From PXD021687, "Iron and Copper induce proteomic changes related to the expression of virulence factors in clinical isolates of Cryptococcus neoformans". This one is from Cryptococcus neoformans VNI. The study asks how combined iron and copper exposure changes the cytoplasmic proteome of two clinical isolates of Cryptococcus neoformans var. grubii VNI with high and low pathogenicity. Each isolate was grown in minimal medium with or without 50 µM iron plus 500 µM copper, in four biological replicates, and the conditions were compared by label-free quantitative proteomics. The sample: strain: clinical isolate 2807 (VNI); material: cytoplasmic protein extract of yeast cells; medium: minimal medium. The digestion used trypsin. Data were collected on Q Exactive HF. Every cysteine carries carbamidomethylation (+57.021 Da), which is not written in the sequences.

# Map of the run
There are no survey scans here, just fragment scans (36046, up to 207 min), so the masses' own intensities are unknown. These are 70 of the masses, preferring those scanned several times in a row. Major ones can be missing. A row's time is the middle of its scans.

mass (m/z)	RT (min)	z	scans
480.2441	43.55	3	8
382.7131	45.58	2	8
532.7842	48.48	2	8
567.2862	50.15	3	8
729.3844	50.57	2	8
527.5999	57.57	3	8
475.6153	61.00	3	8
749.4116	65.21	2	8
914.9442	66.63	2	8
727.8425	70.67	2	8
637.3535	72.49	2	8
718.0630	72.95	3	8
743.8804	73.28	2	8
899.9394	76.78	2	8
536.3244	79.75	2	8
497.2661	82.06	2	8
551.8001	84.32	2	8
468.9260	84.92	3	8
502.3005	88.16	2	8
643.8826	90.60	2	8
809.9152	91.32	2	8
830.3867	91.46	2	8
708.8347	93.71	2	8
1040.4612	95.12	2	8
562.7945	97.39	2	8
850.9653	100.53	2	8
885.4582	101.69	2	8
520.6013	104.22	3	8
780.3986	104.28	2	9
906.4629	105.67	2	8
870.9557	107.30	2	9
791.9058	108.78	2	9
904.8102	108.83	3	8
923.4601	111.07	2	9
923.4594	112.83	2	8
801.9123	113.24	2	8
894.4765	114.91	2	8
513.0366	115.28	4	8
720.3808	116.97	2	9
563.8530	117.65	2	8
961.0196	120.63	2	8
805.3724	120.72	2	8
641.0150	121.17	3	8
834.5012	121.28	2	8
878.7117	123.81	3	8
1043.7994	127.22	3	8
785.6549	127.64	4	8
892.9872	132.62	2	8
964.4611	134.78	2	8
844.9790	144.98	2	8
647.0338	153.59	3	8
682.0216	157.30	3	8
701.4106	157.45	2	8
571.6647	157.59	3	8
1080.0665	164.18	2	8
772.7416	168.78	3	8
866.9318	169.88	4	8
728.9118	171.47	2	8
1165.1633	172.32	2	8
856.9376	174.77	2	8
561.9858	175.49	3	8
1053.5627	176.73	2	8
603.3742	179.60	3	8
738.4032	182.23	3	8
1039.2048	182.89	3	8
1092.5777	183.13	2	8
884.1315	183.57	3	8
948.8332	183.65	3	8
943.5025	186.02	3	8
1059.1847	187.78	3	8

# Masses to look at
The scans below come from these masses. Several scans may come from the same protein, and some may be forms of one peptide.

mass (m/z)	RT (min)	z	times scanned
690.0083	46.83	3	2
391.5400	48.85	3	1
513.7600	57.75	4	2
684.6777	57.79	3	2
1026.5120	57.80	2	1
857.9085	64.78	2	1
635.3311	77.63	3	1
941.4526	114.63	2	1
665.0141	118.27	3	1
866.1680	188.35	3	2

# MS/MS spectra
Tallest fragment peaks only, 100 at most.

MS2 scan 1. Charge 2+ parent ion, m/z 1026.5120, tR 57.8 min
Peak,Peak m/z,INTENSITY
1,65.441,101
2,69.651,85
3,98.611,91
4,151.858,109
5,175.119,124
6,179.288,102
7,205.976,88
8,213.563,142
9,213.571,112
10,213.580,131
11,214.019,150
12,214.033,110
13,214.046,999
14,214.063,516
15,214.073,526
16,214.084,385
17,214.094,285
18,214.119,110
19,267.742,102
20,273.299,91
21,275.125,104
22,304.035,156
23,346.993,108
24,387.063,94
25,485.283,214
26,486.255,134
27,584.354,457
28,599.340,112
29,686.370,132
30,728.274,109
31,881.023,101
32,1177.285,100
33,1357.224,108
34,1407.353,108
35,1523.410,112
Plausible peptides: {"KLEDISPSTHNMDVPNVR": "90%"}
Identified fragments:
584.354: y5
485.283: y4
486.255: b4
686.370: b6
175.119: y1
599.340: b5

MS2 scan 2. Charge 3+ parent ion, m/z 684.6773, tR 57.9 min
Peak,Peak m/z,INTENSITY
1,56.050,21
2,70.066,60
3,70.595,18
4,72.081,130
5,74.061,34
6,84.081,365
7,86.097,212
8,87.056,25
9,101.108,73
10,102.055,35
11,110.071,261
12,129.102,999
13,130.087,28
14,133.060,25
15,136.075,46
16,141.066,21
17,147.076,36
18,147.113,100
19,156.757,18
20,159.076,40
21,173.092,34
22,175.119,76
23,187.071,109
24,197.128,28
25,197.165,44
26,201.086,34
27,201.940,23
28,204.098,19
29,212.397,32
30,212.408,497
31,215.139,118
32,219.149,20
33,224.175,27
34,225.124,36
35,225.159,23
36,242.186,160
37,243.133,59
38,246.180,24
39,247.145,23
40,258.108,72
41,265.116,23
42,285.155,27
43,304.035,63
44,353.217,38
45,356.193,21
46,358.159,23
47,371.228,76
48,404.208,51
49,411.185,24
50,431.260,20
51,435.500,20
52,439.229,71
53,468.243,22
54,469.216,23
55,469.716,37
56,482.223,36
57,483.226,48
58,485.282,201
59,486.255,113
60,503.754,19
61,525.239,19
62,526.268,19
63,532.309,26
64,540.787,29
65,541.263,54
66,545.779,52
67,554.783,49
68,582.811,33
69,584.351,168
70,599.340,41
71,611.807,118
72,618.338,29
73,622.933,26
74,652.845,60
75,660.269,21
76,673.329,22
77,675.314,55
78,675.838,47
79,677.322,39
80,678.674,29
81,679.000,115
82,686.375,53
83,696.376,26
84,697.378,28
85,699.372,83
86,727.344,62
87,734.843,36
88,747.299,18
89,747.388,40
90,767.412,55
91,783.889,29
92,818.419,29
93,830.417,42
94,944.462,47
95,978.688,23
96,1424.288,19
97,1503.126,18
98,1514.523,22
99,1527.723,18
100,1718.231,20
The same neutral mass as scan 1, in a different charge state and at about the same time. The peaks in common include scan 1's b4, b5, b6, y1, y4 and y5.
Plausible peptides: {"KLEDISPSTHNMDVPNVR": "99%"}
Identified fragments:
84.081: imm K-NH3
110.071: imm H
86.097: imm L/I
485.282: y4
584.351: y5
242.186: b2
72.081: imm V
611.807: b11 2+
679.000: prec-NH3 3+
486.255: b4
699.372: y6
175.119: y1
371.228: b3
101.108: a1
727.344: y13 2+
70.066: imm P
675.314: y12-NH3 2+
541.263: y9 2+
686.375: b6
545.779: b10-H2O 2+
554.783: b10 2+
944.462: y8
830.417: y7
599.340: b5
677.322: b12 2+
353.217: b3-H2O
734.843: b13 2+
102.055: imm E
74.061: imm T
678.674: prec-H2O 3+
783.889: y14 2+
224.175: b2-H2O
87.056: imm N
358.159: internal LED
225.159: b2-NH3
468.243: b4-H2O

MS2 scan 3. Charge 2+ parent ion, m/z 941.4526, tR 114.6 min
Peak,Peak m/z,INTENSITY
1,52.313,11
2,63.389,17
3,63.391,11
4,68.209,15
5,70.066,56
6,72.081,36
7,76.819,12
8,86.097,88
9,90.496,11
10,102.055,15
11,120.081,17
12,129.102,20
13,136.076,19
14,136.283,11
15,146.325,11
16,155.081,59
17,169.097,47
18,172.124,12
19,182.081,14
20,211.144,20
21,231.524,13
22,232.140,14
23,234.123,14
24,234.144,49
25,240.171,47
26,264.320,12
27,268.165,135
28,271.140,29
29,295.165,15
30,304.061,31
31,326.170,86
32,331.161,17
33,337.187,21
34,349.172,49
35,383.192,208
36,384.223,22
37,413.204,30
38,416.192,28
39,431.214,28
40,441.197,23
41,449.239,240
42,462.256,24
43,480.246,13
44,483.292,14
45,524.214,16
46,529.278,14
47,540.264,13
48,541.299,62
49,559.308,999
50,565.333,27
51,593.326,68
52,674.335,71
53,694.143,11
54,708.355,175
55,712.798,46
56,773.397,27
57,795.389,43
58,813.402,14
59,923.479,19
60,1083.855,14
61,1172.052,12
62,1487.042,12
Plausible peptides: {"IGRGIGMGDGFM[+15.9949]DPMRR": "40%", "IGRGIGM[+15.9949]GDGFMDPMRR": "20%"}
Identified fragments under the best match:
559.308: y4
86.097: imm L/I
674.335: y5
541.299: y4-H2O
70.066: imm P
462.256: y3
120.081: imm F

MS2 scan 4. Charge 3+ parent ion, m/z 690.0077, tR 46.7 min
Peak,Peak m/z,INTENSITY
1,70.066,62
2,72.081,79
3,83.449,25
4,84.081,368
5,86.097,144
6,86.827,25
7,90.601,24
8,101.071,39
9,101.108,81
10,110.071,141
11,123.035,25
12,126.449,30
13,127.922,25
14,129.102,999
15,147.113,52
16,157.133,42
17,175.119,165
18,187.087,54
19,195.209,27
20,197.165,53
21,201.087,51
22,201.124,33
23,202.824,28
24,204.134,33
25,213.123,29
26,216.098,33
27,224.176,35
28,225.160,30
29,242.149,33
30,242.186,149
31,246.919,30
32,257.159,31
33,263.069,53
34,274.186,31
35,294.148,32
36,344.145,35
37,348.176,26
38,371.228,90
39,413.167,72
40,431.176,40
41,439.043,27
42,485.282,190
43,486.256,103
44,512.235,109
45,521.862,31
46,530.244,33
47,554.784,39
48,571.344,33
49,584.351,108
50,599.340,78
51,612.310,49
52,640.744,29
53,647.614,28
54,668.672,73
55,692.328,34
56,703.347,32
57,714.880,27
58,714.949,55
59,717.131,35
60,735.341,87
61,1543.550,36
Compared with scan 2, the neutral mass is about 15.99 Da heavier. Shared peaks include scan 2's b2, b3, b4, b5, b10 2+, y1, y4 and y5. Moved by the same mass, divided by the ion's charge: scan 2's y13 2+ to 735.341.
Plausible peptides: {"KLEDISPSTHNM[+15.9949]DVPNVR": "99%"}
Identified fragments:
84.081: imm K-NH3
485.282: y4
175.119: y1
242.186: b2
86.097: imm L/I
110.071: imm H
584.351: y5
486.256: b4
371.228: b3
735.341: y13 2+
101.108: a1
72.081: imm V
599.340: b5
668.672: prec-CH4SO 3+
70.066: imm P
554.784: b10 2+
224.176: b2-H2O
571.344: a5
703.347: y13-CH4SO 2+
274.186: y2
257.159: y2-NH3
225.160: b2-NH3

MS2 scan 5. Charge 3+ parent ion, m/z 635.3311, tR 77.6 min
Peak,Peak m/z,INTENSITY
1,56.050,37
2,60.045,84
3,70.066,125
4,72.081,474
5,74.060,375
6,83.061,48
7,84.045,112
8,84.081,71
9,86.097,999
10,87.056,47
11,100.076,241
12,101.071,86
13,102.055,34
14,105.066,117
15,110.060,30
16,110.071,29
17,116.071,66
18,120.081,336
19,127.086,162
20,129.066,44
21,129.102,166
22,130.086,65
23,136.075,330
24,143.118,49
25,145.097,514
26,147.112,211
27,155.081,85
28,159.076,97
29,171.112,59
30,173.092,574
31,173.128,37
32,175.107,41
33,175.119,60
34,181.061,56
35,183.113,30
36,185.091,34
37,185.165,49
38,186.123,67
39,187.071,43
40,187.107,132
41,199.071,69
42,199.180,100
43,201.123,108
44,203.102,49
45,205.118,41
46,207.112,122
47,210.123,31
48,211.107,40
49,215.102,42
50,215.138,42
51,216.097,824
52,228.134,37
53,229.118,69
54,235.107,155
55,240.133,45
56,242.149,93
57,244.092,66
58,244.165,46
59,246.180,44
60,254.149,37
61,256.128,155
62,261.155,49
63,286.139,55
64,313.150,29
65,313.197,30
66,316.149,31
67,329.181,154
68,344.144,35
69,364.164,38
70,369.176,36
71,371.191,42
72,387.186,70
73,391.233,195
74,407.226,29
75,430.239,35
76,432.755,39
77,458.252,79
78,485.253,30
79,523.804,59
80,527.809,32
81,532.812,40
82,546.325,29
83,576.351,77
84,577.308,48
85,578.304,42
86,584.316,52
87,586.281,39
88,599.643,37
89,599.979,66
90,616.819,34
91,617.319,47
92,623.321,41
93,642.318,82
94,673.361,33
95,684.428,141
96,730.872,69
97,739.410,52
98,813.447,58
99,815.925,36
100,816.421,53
Plausible peptides: {"ATTGLDLTYTQYGKPFK": "99%"}
Identified fragments:
86.097: imm L/I
173.092: b2
145.097: a2
74.060: y1 2+
120.081: imm F
136.075: imm Y
147.112: y1
391.233: y3
129.102: y1-H2O
256.128: b3-H2O
70.066: imm P
84.045: imm Q-NH3
201.123: internal LD-CO
159.076: internal TG
101.071: imm Q
155.081: b2-H2O
576.351: y5
84.081: imm K-NH3
387.186: internal TGLD
730.872: y12 2+
229.118: internal LD
186.123: internal GK
130.086: y1-NH3
171.112: internal GL
286.139: internal GLD
816.421: y14 2+ 13C
739.410: y6
203.102: internal TT
143.118: internal GL-CO
617.319: y10 2+ 13C
215.138: internal LT
175.107: internal TT-CO
815.925: y14 2+
616.819: y10 2+
185.091: internal TT-H2O
673.361: y11 2+
313.150: b4-H2O

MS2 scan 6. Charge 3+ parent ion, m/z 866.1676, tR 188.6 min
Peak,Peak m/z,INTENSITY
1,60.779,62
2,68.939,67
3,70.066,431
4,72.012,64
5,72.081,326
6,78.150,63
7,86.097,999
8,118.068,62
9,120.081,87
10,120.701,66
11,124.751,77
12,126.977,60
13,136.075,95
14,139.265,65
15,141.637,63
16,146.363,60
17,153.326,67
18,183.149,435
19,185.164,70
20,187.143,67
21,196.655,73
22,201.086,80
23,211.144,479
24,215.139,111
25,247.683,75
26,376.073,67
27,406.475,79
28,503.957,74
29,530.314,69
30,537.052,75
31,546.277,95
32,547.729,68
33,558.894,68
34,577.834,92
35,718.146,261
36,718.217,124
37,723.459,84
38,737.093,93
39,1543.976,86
Plausible peptides: {"LPPNLELPLAALAEPLSVVLHAYR": "60%"}
Identified fragments:
86.097: imm L/I
211.144: b2
183.149: a2
70.066: imm P
72.081: imm V
136.075: imm Y
546.277: y4
577.834: y10 2+
201.086: internal AE

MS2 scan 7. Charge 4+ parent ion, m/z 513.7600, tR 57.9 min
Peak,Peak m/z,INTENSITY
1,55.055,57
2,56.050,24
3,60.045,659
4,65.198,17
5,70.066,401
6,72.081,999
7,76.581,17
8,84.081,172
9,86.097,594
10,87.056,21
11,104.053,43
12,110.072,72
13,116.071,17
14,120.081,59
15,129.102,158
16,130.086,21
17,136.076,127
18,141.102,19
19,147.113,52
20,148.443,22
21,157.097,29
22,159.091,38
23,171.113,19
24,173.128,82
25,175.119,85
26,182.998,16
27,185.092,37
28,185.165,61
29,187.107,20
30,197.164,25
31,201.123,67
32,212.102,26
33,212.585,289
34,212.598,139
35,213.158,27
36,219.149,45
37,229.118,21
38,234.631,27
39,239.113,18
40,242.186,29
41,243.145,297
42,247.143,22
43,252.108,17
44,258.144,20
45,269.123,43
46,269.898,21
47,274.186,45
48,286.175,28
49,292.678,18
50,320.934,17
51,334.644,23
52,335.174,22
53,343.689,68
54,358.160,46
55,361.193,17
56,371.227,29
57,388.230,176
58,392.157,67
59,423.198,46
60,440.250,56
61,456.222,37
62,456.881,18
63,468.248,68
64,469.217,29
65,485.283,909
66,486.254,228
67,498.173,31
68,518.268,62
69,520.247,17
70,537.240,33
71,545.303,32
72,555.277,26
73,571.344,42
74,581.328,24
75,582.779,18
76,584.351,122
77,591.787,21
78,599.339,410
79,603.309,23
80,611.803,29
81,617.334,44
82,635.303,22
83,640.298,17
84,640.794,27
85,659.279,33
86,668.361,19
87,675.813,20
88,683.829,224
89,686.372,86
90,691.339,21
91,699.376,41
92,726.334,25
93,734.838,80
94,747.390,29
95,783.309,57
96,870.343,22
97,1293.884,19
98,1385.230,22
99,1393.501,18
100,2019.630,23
Same neutral mass as scan 2, in a different charge state and at about the same time. Recurring here: scan 2's b5, b6, b11 2+, b13 2+, y1, y4, y5 and y6.
Plausible peptides: {"KLEDISPSTHNMDVPNVR": "99%"}
Identified fragments:
72.081: imm V
485.283: y4
60.045: imm S
86.097: imm L/I
599.339: b5
70.066: imm P
243.145: y4 2+
486.254: b4
683.829: y12 2+
388.230: y3
84.081: imm K-NH3
584.351: y5
686.372: b6
175.119: y1
173.128: internal IS-CO
734.838: b13 2+
110.072: imm H
343.689: b6 2+
468.248: b4-H2O
201.123: internal IS
358.160: internal LED
423.198: internal PSTH
274.186: y2
104.053: imm M
571.344: a5
699.376: y6
456.222: y12 3+
185.092: internal SP
537.240: internal PSTHN
498.173: internal HNMD
157.097: internal SP-CO
242.186: b2
371.227: b3
611.803: b11 2+
234.631: y4-NH3 2+
212.102: internal PN
726.334: b13-NH3 2+
581.328: b5-H2O
635.303: y11 2+
335.174: b6-NH3 2+
591.787: y10 2+
229.118: internal DI
87.056: imm N
668.361: b6-H2O
292.678: y5 2+
239.113: internal TH
582.779: y10-H2O 2+
252.108: internal HN

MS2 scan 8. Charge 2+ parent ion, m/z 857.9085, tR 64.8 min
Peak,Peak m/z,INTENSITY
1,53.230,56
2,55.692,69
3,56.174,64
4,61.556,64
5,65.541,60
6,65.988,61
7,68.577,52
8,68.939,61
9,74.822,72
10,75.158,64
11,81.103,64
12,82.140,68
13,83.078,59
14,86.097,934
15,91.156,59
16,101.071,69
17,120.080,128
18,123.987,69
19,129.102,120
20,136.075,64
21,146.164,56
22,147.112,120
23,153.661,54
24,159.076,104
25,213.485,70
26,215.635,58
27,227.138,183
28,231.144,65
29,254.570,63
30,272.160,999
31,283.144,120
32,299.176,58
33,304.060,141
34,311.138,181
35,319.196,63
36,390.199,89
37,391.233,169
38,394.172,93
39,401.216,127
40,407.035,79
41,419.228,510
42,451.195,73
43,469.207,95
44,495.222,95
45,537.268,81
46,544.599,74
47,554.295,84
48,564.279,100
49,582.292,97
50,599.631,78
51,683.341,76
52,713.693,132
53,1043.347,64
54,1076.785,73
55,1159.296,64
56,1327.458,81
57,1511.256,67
Plausible peptides: {"SAIFYTTPEQEETAK": "99%"}
Identified fragments:
272.160: b3
86.097: imm L/I
419.228: b4
311.138: internal FY
391.233: a4
120.080: imm F
401.216: b4-H2O
283.144: internal FY-CO
147.112: y1
129.102: y1-H2O
159.076: b2
564.279: b5-H2O
582.292: b5
554.295: a5
683.341: b6
101.071: imm Q
136.075: imm Y
319.196: y3

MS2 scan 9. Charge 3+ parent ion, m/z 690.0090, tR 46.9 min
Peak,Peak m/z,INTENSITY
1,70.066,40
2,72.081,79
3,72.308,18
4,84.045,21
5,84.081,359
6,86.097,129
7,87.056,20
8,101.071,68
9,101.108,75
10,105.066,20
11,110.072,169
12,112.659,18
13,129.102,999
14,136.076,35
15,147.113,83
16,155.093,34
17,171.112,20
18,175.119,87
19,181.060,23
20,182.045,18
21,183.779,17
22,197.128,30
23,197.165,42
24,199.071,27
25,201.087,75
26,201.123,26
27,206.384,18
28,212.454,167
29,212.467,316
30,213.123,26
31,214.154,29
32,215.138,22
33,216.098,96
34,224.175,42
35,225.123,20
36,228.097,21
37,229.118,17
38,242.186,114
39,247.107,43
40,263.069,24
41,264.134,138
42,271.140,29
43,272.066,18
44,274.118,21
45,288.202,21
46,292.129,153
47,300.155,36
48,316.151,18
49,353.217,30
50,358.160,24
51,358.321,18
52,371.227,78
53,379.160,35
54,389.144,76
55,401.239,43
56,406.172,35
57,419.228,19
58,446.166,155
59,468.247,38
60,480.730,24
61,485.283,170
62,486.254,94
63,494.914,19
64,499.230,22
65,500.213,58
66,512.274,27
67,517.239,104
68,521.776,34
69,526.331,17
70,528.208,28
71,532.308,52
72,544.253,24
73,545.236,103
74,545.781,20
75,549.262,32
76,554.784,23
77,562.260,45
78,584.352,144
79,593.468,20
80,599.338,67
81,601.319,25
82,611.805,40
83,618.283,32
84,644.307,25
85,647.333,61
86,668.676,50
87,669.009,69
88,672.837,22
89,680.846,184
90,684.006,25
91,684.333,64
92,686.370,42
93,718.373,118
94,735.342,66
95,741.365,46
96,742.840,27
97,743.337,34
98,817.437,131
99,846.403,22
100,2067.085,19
The same precursor as scan 4 and at about the same time. The peaks in common include that scan's b3, b4, b5, b10 2+, y1, y4, y5 and y13 2+.
Plausible peptides: {"KLEDISPSTHNM[+15.9949]DVPNVR": "99%"}
Identified fragments:
84.081: imm K-NH3
485.283: y4
110.072: imm H
584.352: y5
86.097: imm L/I
242.186: b2
486.254: b4
175.119: y1
72.081: imm V
371.227: b3
101.108: a1
669.009: prec-CH4SO 3+ 13C
599.338: b5
735.342: y13 2+
684.333: prec-NH3 3+
668.676: prec-CH4SO 3+
224.175: b2-H2O
686.370: b6
70.066: imm P
611.805: b11 2+
468.247: b4-H2O
743.337: b13 2+ 13C
549.262: y9 2+
353.217: b3-H2O
742.840: b13 2+
684.006: prec-H2O 3+
480.730: y8 2+
358.160: internal LED
554.784: b10 2+
84.045: imm E-H2O
87.056: imm N
545.781: b10-H2O 2+
316.151: internal DIS

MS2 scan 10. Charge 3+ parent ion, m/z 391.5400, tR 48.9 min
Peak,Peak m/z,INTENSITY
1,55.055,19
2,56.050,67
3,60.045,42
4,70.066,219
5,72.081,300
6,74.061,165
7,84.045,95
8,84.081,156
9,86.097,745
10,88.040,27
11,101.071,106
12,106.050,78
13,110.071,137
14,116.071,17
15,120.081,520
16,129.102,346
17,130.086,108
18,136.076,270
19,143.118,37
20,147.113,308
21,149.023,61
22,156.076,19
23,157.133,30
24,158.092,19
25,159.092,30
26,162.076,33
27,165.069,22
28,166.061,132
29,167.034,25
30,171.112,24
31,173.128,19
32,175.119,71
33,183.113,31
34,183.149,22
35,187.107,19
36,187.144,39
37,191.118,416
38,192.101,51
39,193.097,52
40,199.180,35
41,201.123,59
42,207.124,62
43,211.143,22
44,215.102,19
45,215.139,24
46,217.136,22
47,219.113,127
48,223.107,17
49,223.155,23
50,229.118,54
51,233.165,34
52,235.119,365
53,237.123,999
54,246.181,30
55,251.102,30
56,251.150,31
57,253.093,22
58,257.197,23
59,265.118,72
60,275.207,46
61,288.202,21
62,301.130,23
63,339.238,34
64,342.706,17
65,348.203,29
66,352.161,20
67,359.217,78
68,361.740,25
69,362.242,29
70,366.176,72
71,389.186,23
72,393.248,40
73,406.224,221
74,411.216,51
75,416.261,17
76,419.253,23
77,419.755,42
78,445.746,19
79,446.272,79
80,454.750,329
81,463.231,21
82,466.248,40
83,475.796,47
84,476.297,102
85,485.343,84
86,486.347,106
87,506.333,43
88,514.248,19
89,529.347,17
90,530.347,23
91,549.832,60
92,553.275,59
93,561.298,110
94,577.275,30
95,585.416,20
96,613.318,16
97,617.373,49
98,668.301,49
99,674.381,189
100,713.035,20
Plausible peptides: {"TYPHLDGTLR": "99%"}
Identified fragments:
237.123: a2
86.097: imm L/I
454.750: y8 2+
136.076: imm Y
406.224: y7 2+
70.066: imm P
674.381: y6
74.061: a1
110.071: imm H
561.298: y5
446.272: y4
265.118: b2
366.176: internal HLD
175.119: y1
348.203: internal PHL
88.040: imm D
463.231: internal PHLD
288.202: y2
445.746: y8-H2O 2+
158.092: y1-NH3

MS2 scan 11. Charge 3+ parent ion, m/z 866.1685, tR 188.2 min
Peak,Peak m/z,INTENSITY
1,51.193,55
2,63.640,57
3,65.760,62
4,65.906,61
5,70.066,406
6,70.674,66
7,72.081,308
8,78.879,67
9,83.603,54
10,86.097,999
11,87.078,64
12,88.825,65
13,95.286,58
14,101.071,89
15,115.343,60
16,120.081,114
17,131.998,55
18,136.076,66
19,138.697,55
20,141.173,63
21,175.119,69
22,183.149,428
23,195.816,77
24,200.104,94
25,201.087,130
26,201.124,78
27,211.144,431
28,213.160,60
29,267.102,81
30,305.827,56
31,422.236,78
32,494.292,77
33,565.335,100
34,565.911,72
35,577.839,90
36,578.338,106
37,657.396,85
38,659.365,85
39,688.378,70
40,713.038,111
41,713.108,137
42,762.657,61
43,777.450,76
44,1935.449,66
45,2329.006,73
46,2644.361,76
Plausible peptides: {"LPPNLELPLAALAEPLSVVLHAYR": "90%"}
Identified fragments:
86.097: imm L/I
211.144: b2
183.149: a2
70.066: imm P
72.081: imm V
201.087: internal AE
578.338: y10 2+ 13C
577.839: y10 2+
659.365: y5
422.236: b4
201.124: internal LS
777.450: b7
175.119: y1
136.076: imm Y
213.160: internal VL

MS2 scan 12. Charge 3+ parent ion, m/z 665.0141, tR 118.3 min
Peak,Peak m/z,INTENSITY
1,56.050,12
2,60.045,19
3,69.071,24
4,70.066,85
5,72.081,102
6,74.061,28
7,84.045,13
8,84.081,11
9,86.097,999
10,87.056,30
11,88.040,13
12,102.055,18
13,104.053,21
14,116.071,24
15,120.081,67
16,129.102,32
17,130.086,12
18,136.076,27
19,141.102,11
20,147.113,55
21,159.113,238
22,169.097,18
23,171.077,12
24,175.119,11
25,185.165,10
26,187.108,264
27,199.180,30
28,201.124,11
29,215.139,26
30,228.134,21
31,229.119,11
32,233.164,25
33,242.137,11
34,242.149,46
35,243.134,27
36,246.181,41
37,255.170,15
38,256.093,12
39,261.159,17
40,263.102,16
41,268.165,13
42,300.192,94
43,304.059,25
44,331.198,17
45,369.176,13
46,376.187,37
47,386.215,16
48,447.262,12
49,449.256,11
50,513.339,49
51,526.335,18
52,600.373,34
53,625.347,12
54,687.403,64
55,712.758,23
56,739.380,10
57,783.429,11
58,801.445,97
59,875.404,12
Plausible peptides: none found

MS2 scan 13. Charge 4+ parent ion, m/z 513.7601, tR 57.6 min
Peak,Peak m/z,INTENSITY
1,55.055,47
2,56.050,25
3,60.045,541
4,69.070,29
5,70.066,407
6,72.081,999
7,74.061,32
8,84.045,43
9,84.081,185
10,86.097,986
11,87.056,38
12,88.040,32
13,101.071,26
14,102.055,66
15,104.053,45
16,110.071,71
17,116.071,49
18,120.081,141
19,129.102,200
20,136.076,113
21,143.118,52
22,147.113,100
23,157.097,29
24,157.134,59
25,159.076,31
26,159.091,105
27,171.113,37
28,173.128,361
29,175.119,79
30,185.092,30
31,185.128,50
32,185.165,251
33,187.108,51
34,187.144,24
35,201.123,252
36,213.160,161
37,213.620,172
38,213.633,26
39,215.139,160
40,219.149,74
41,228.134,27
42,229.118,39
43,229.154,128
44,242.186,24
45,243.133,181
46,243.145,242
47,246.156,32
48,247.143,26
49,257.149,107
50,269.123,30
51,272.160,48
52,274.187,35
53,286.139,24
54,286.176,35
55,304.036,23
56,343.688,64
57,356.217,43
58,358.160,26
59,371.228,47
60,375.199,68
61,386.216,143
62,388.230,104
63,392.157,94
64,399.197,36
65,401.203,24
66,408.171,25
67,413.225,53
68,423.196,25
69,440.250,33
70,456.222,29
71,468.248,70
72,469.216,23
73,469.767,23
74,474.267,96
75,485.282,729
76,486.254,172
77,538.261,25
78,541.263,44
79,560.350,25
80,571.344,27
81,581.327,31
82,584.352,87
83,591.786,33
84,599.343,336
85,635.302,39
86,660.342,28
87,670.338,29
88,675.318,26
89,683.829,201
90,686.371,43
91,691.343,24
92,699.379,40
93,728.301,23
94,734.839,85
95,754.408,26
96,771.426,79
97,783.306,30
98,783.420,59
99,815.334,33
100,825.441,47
The same precursor as scan 7 and at about the same time. Recurring here: scan 7's y4, y4 2+, y5, y6, y10 2+, y11 2+, y12 2+ and y12 3+.
Plausible peptides: {"KLEDISPSTHNMDVPNVR": "99%"}
Identified fragments:
72.081: imm V
86.097: imm L/I
485.282: y4
60.045: imm S
70.066: imm P
599.343: b5
243.145: y4 2+
683.829: y12 2+
84.081: imm K-NH3
243.133: internal LE
486.254: b4
215.139: internal LE-CO
388.230: y3
584.352: y5
734.839: b13 2+
175.119: y1
110.071: imm H
468.248: b4-H2O
102.055: imm E
343.688: b6 2+
783.420: b7
371.228: b3
104.053: imm M
541.263: y9 2+
686.371: b6
84.045: imm E-H2O
699.379: y6
635.302: y11 2+
229.118: internal DI
87.056: imm N
274.187: y2
591.786: y10 2+
88.040: imm D
74.061: imm T
581.327: b5-H2O
185.092: internal SP
157.097: internal SP-CO
456.222: y12 3+
571.344: a5
358.160: internal LED
675.318: y12-NH3 2+
423.196: internal PSTH
242.186: b2
286.139: internal PST
Probable second peptide in the scan: SLAELLHDK/2 at m/z 513.28, with y1 147.113, b2 201.123, b3 272.160, y3 399.197, b4 401.203, y6 754.408, y7 825.441

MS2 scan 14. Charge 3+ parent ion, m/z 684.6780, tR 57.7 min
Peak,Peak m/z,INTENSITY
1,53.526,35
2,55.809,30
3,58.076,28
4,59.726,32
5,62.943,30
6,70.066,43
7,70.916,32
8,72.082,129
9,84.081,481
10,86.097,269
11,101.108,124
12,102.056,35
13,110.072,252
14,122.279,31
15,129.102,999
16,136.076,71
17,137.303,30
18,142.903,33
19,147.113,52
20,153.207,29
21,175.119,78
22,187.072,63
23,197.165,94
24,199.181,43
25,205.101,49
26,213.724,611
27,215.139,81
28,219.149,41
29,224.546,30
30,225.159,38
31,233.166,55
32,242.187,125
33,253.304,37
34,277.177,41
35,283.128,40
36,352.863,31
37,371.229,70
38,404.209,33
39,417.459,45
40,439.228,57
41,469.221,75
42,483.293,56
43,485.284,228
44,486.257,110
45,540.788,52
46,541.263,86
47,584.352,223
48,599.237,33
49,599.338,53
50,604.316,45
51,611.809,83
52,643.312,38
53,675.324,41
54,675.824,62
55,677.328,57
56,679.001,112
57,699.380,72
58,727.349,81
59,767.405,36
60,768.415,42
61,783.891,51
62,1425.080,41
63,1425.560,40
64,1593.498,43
The same neutral mass as scan 13, in a different charge state and at about the same time. Recurring here: that scan's b3, b4, b5, y1, y4, y5, y6 and y9 2+.
Plausible peptides: {"KLEDISPSTHNMDVPNVR": "99%"}
Identified fragments:
84.081: imm K-NH3
86.097: imm L/I
110.072: imm H
485.284: y4
584.352: y5
72.082: imm V
242.187: b2
101.108: a1
679.001: prec-NH3 3+
486.257: b4
541.263: y9 2+
611.809: b11 2+
727.349: y13 2+
175.119: y1
699.380: y6
371.229: b3
675.824: y12-NH3 2+ 13C
677.328: b12 2+
599.338: b5
783.891: y14 2+
70.066: imm P
675.324: y12-NH3 2+
225.159: b2-NH3
102.056: imm E

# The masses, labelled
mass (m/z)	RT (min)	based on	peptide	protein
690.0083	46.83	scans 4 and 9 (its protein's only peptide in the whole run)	KLEDISPSTHNM[+15.9949]DVPNVR	Eukaryotic translation initiation factor 5A (J9VQ24) (rests on one peptide)
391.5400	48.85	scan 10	TYPHLDGTLR	Xylitol dehydrogenase (J9VVW1)
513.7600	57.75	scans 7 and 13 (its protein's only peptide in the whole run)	KLEDISPSTHNMDVPNVR	Eukaryotic translation initiation factor 5A (J9VQ24) (rests on one peptide)
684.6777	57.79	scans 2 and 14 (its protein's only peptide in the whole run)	KLEDISPSTHNMDVPNVR	Eukaryotic translation initiation factor 5A (J9VQ24) (rests on one peptide)
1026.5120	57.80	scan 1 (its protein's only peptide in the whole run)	KLEDISPSTHNMDVPNVR	Eukaryotic translation initiation factor 5A (J9VQ24) (rests on one peptide)
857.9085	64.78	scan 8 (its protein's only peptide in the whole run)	SAIFYTTPEQEETAK	peptide-methionine (S)-S-oxide reductase (J9VXD1) (rests on one peptide)
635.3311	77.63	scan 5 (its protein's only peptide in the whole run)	ATTGLDLTYTQYGKPFK	TIGR01456 family HAD hydrolase (J9VSV3) (rests on one peptide)
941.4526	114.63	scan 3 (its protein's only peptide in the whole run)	IGRGIGMGDGFM[+15.9949]DPMRR (only a guess)	CAMK protein kinase (J9VSS7), if the peptide is right (rests on one peptide)
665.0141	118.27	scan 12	unlabelled	-
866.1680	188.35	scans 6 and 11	LPPNLELPLAALAEPLSVVLHAYR	Xylitol dehydrogenase (J9VVW1)

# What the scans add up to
- Scans 10 and 11: 2 peptides of Xylitol dehydrogenase (CNAG_04677, J9VVW1). These scans cover residues 127-136 and 149-172 of its 390 residues. Scan 6 may belong here too.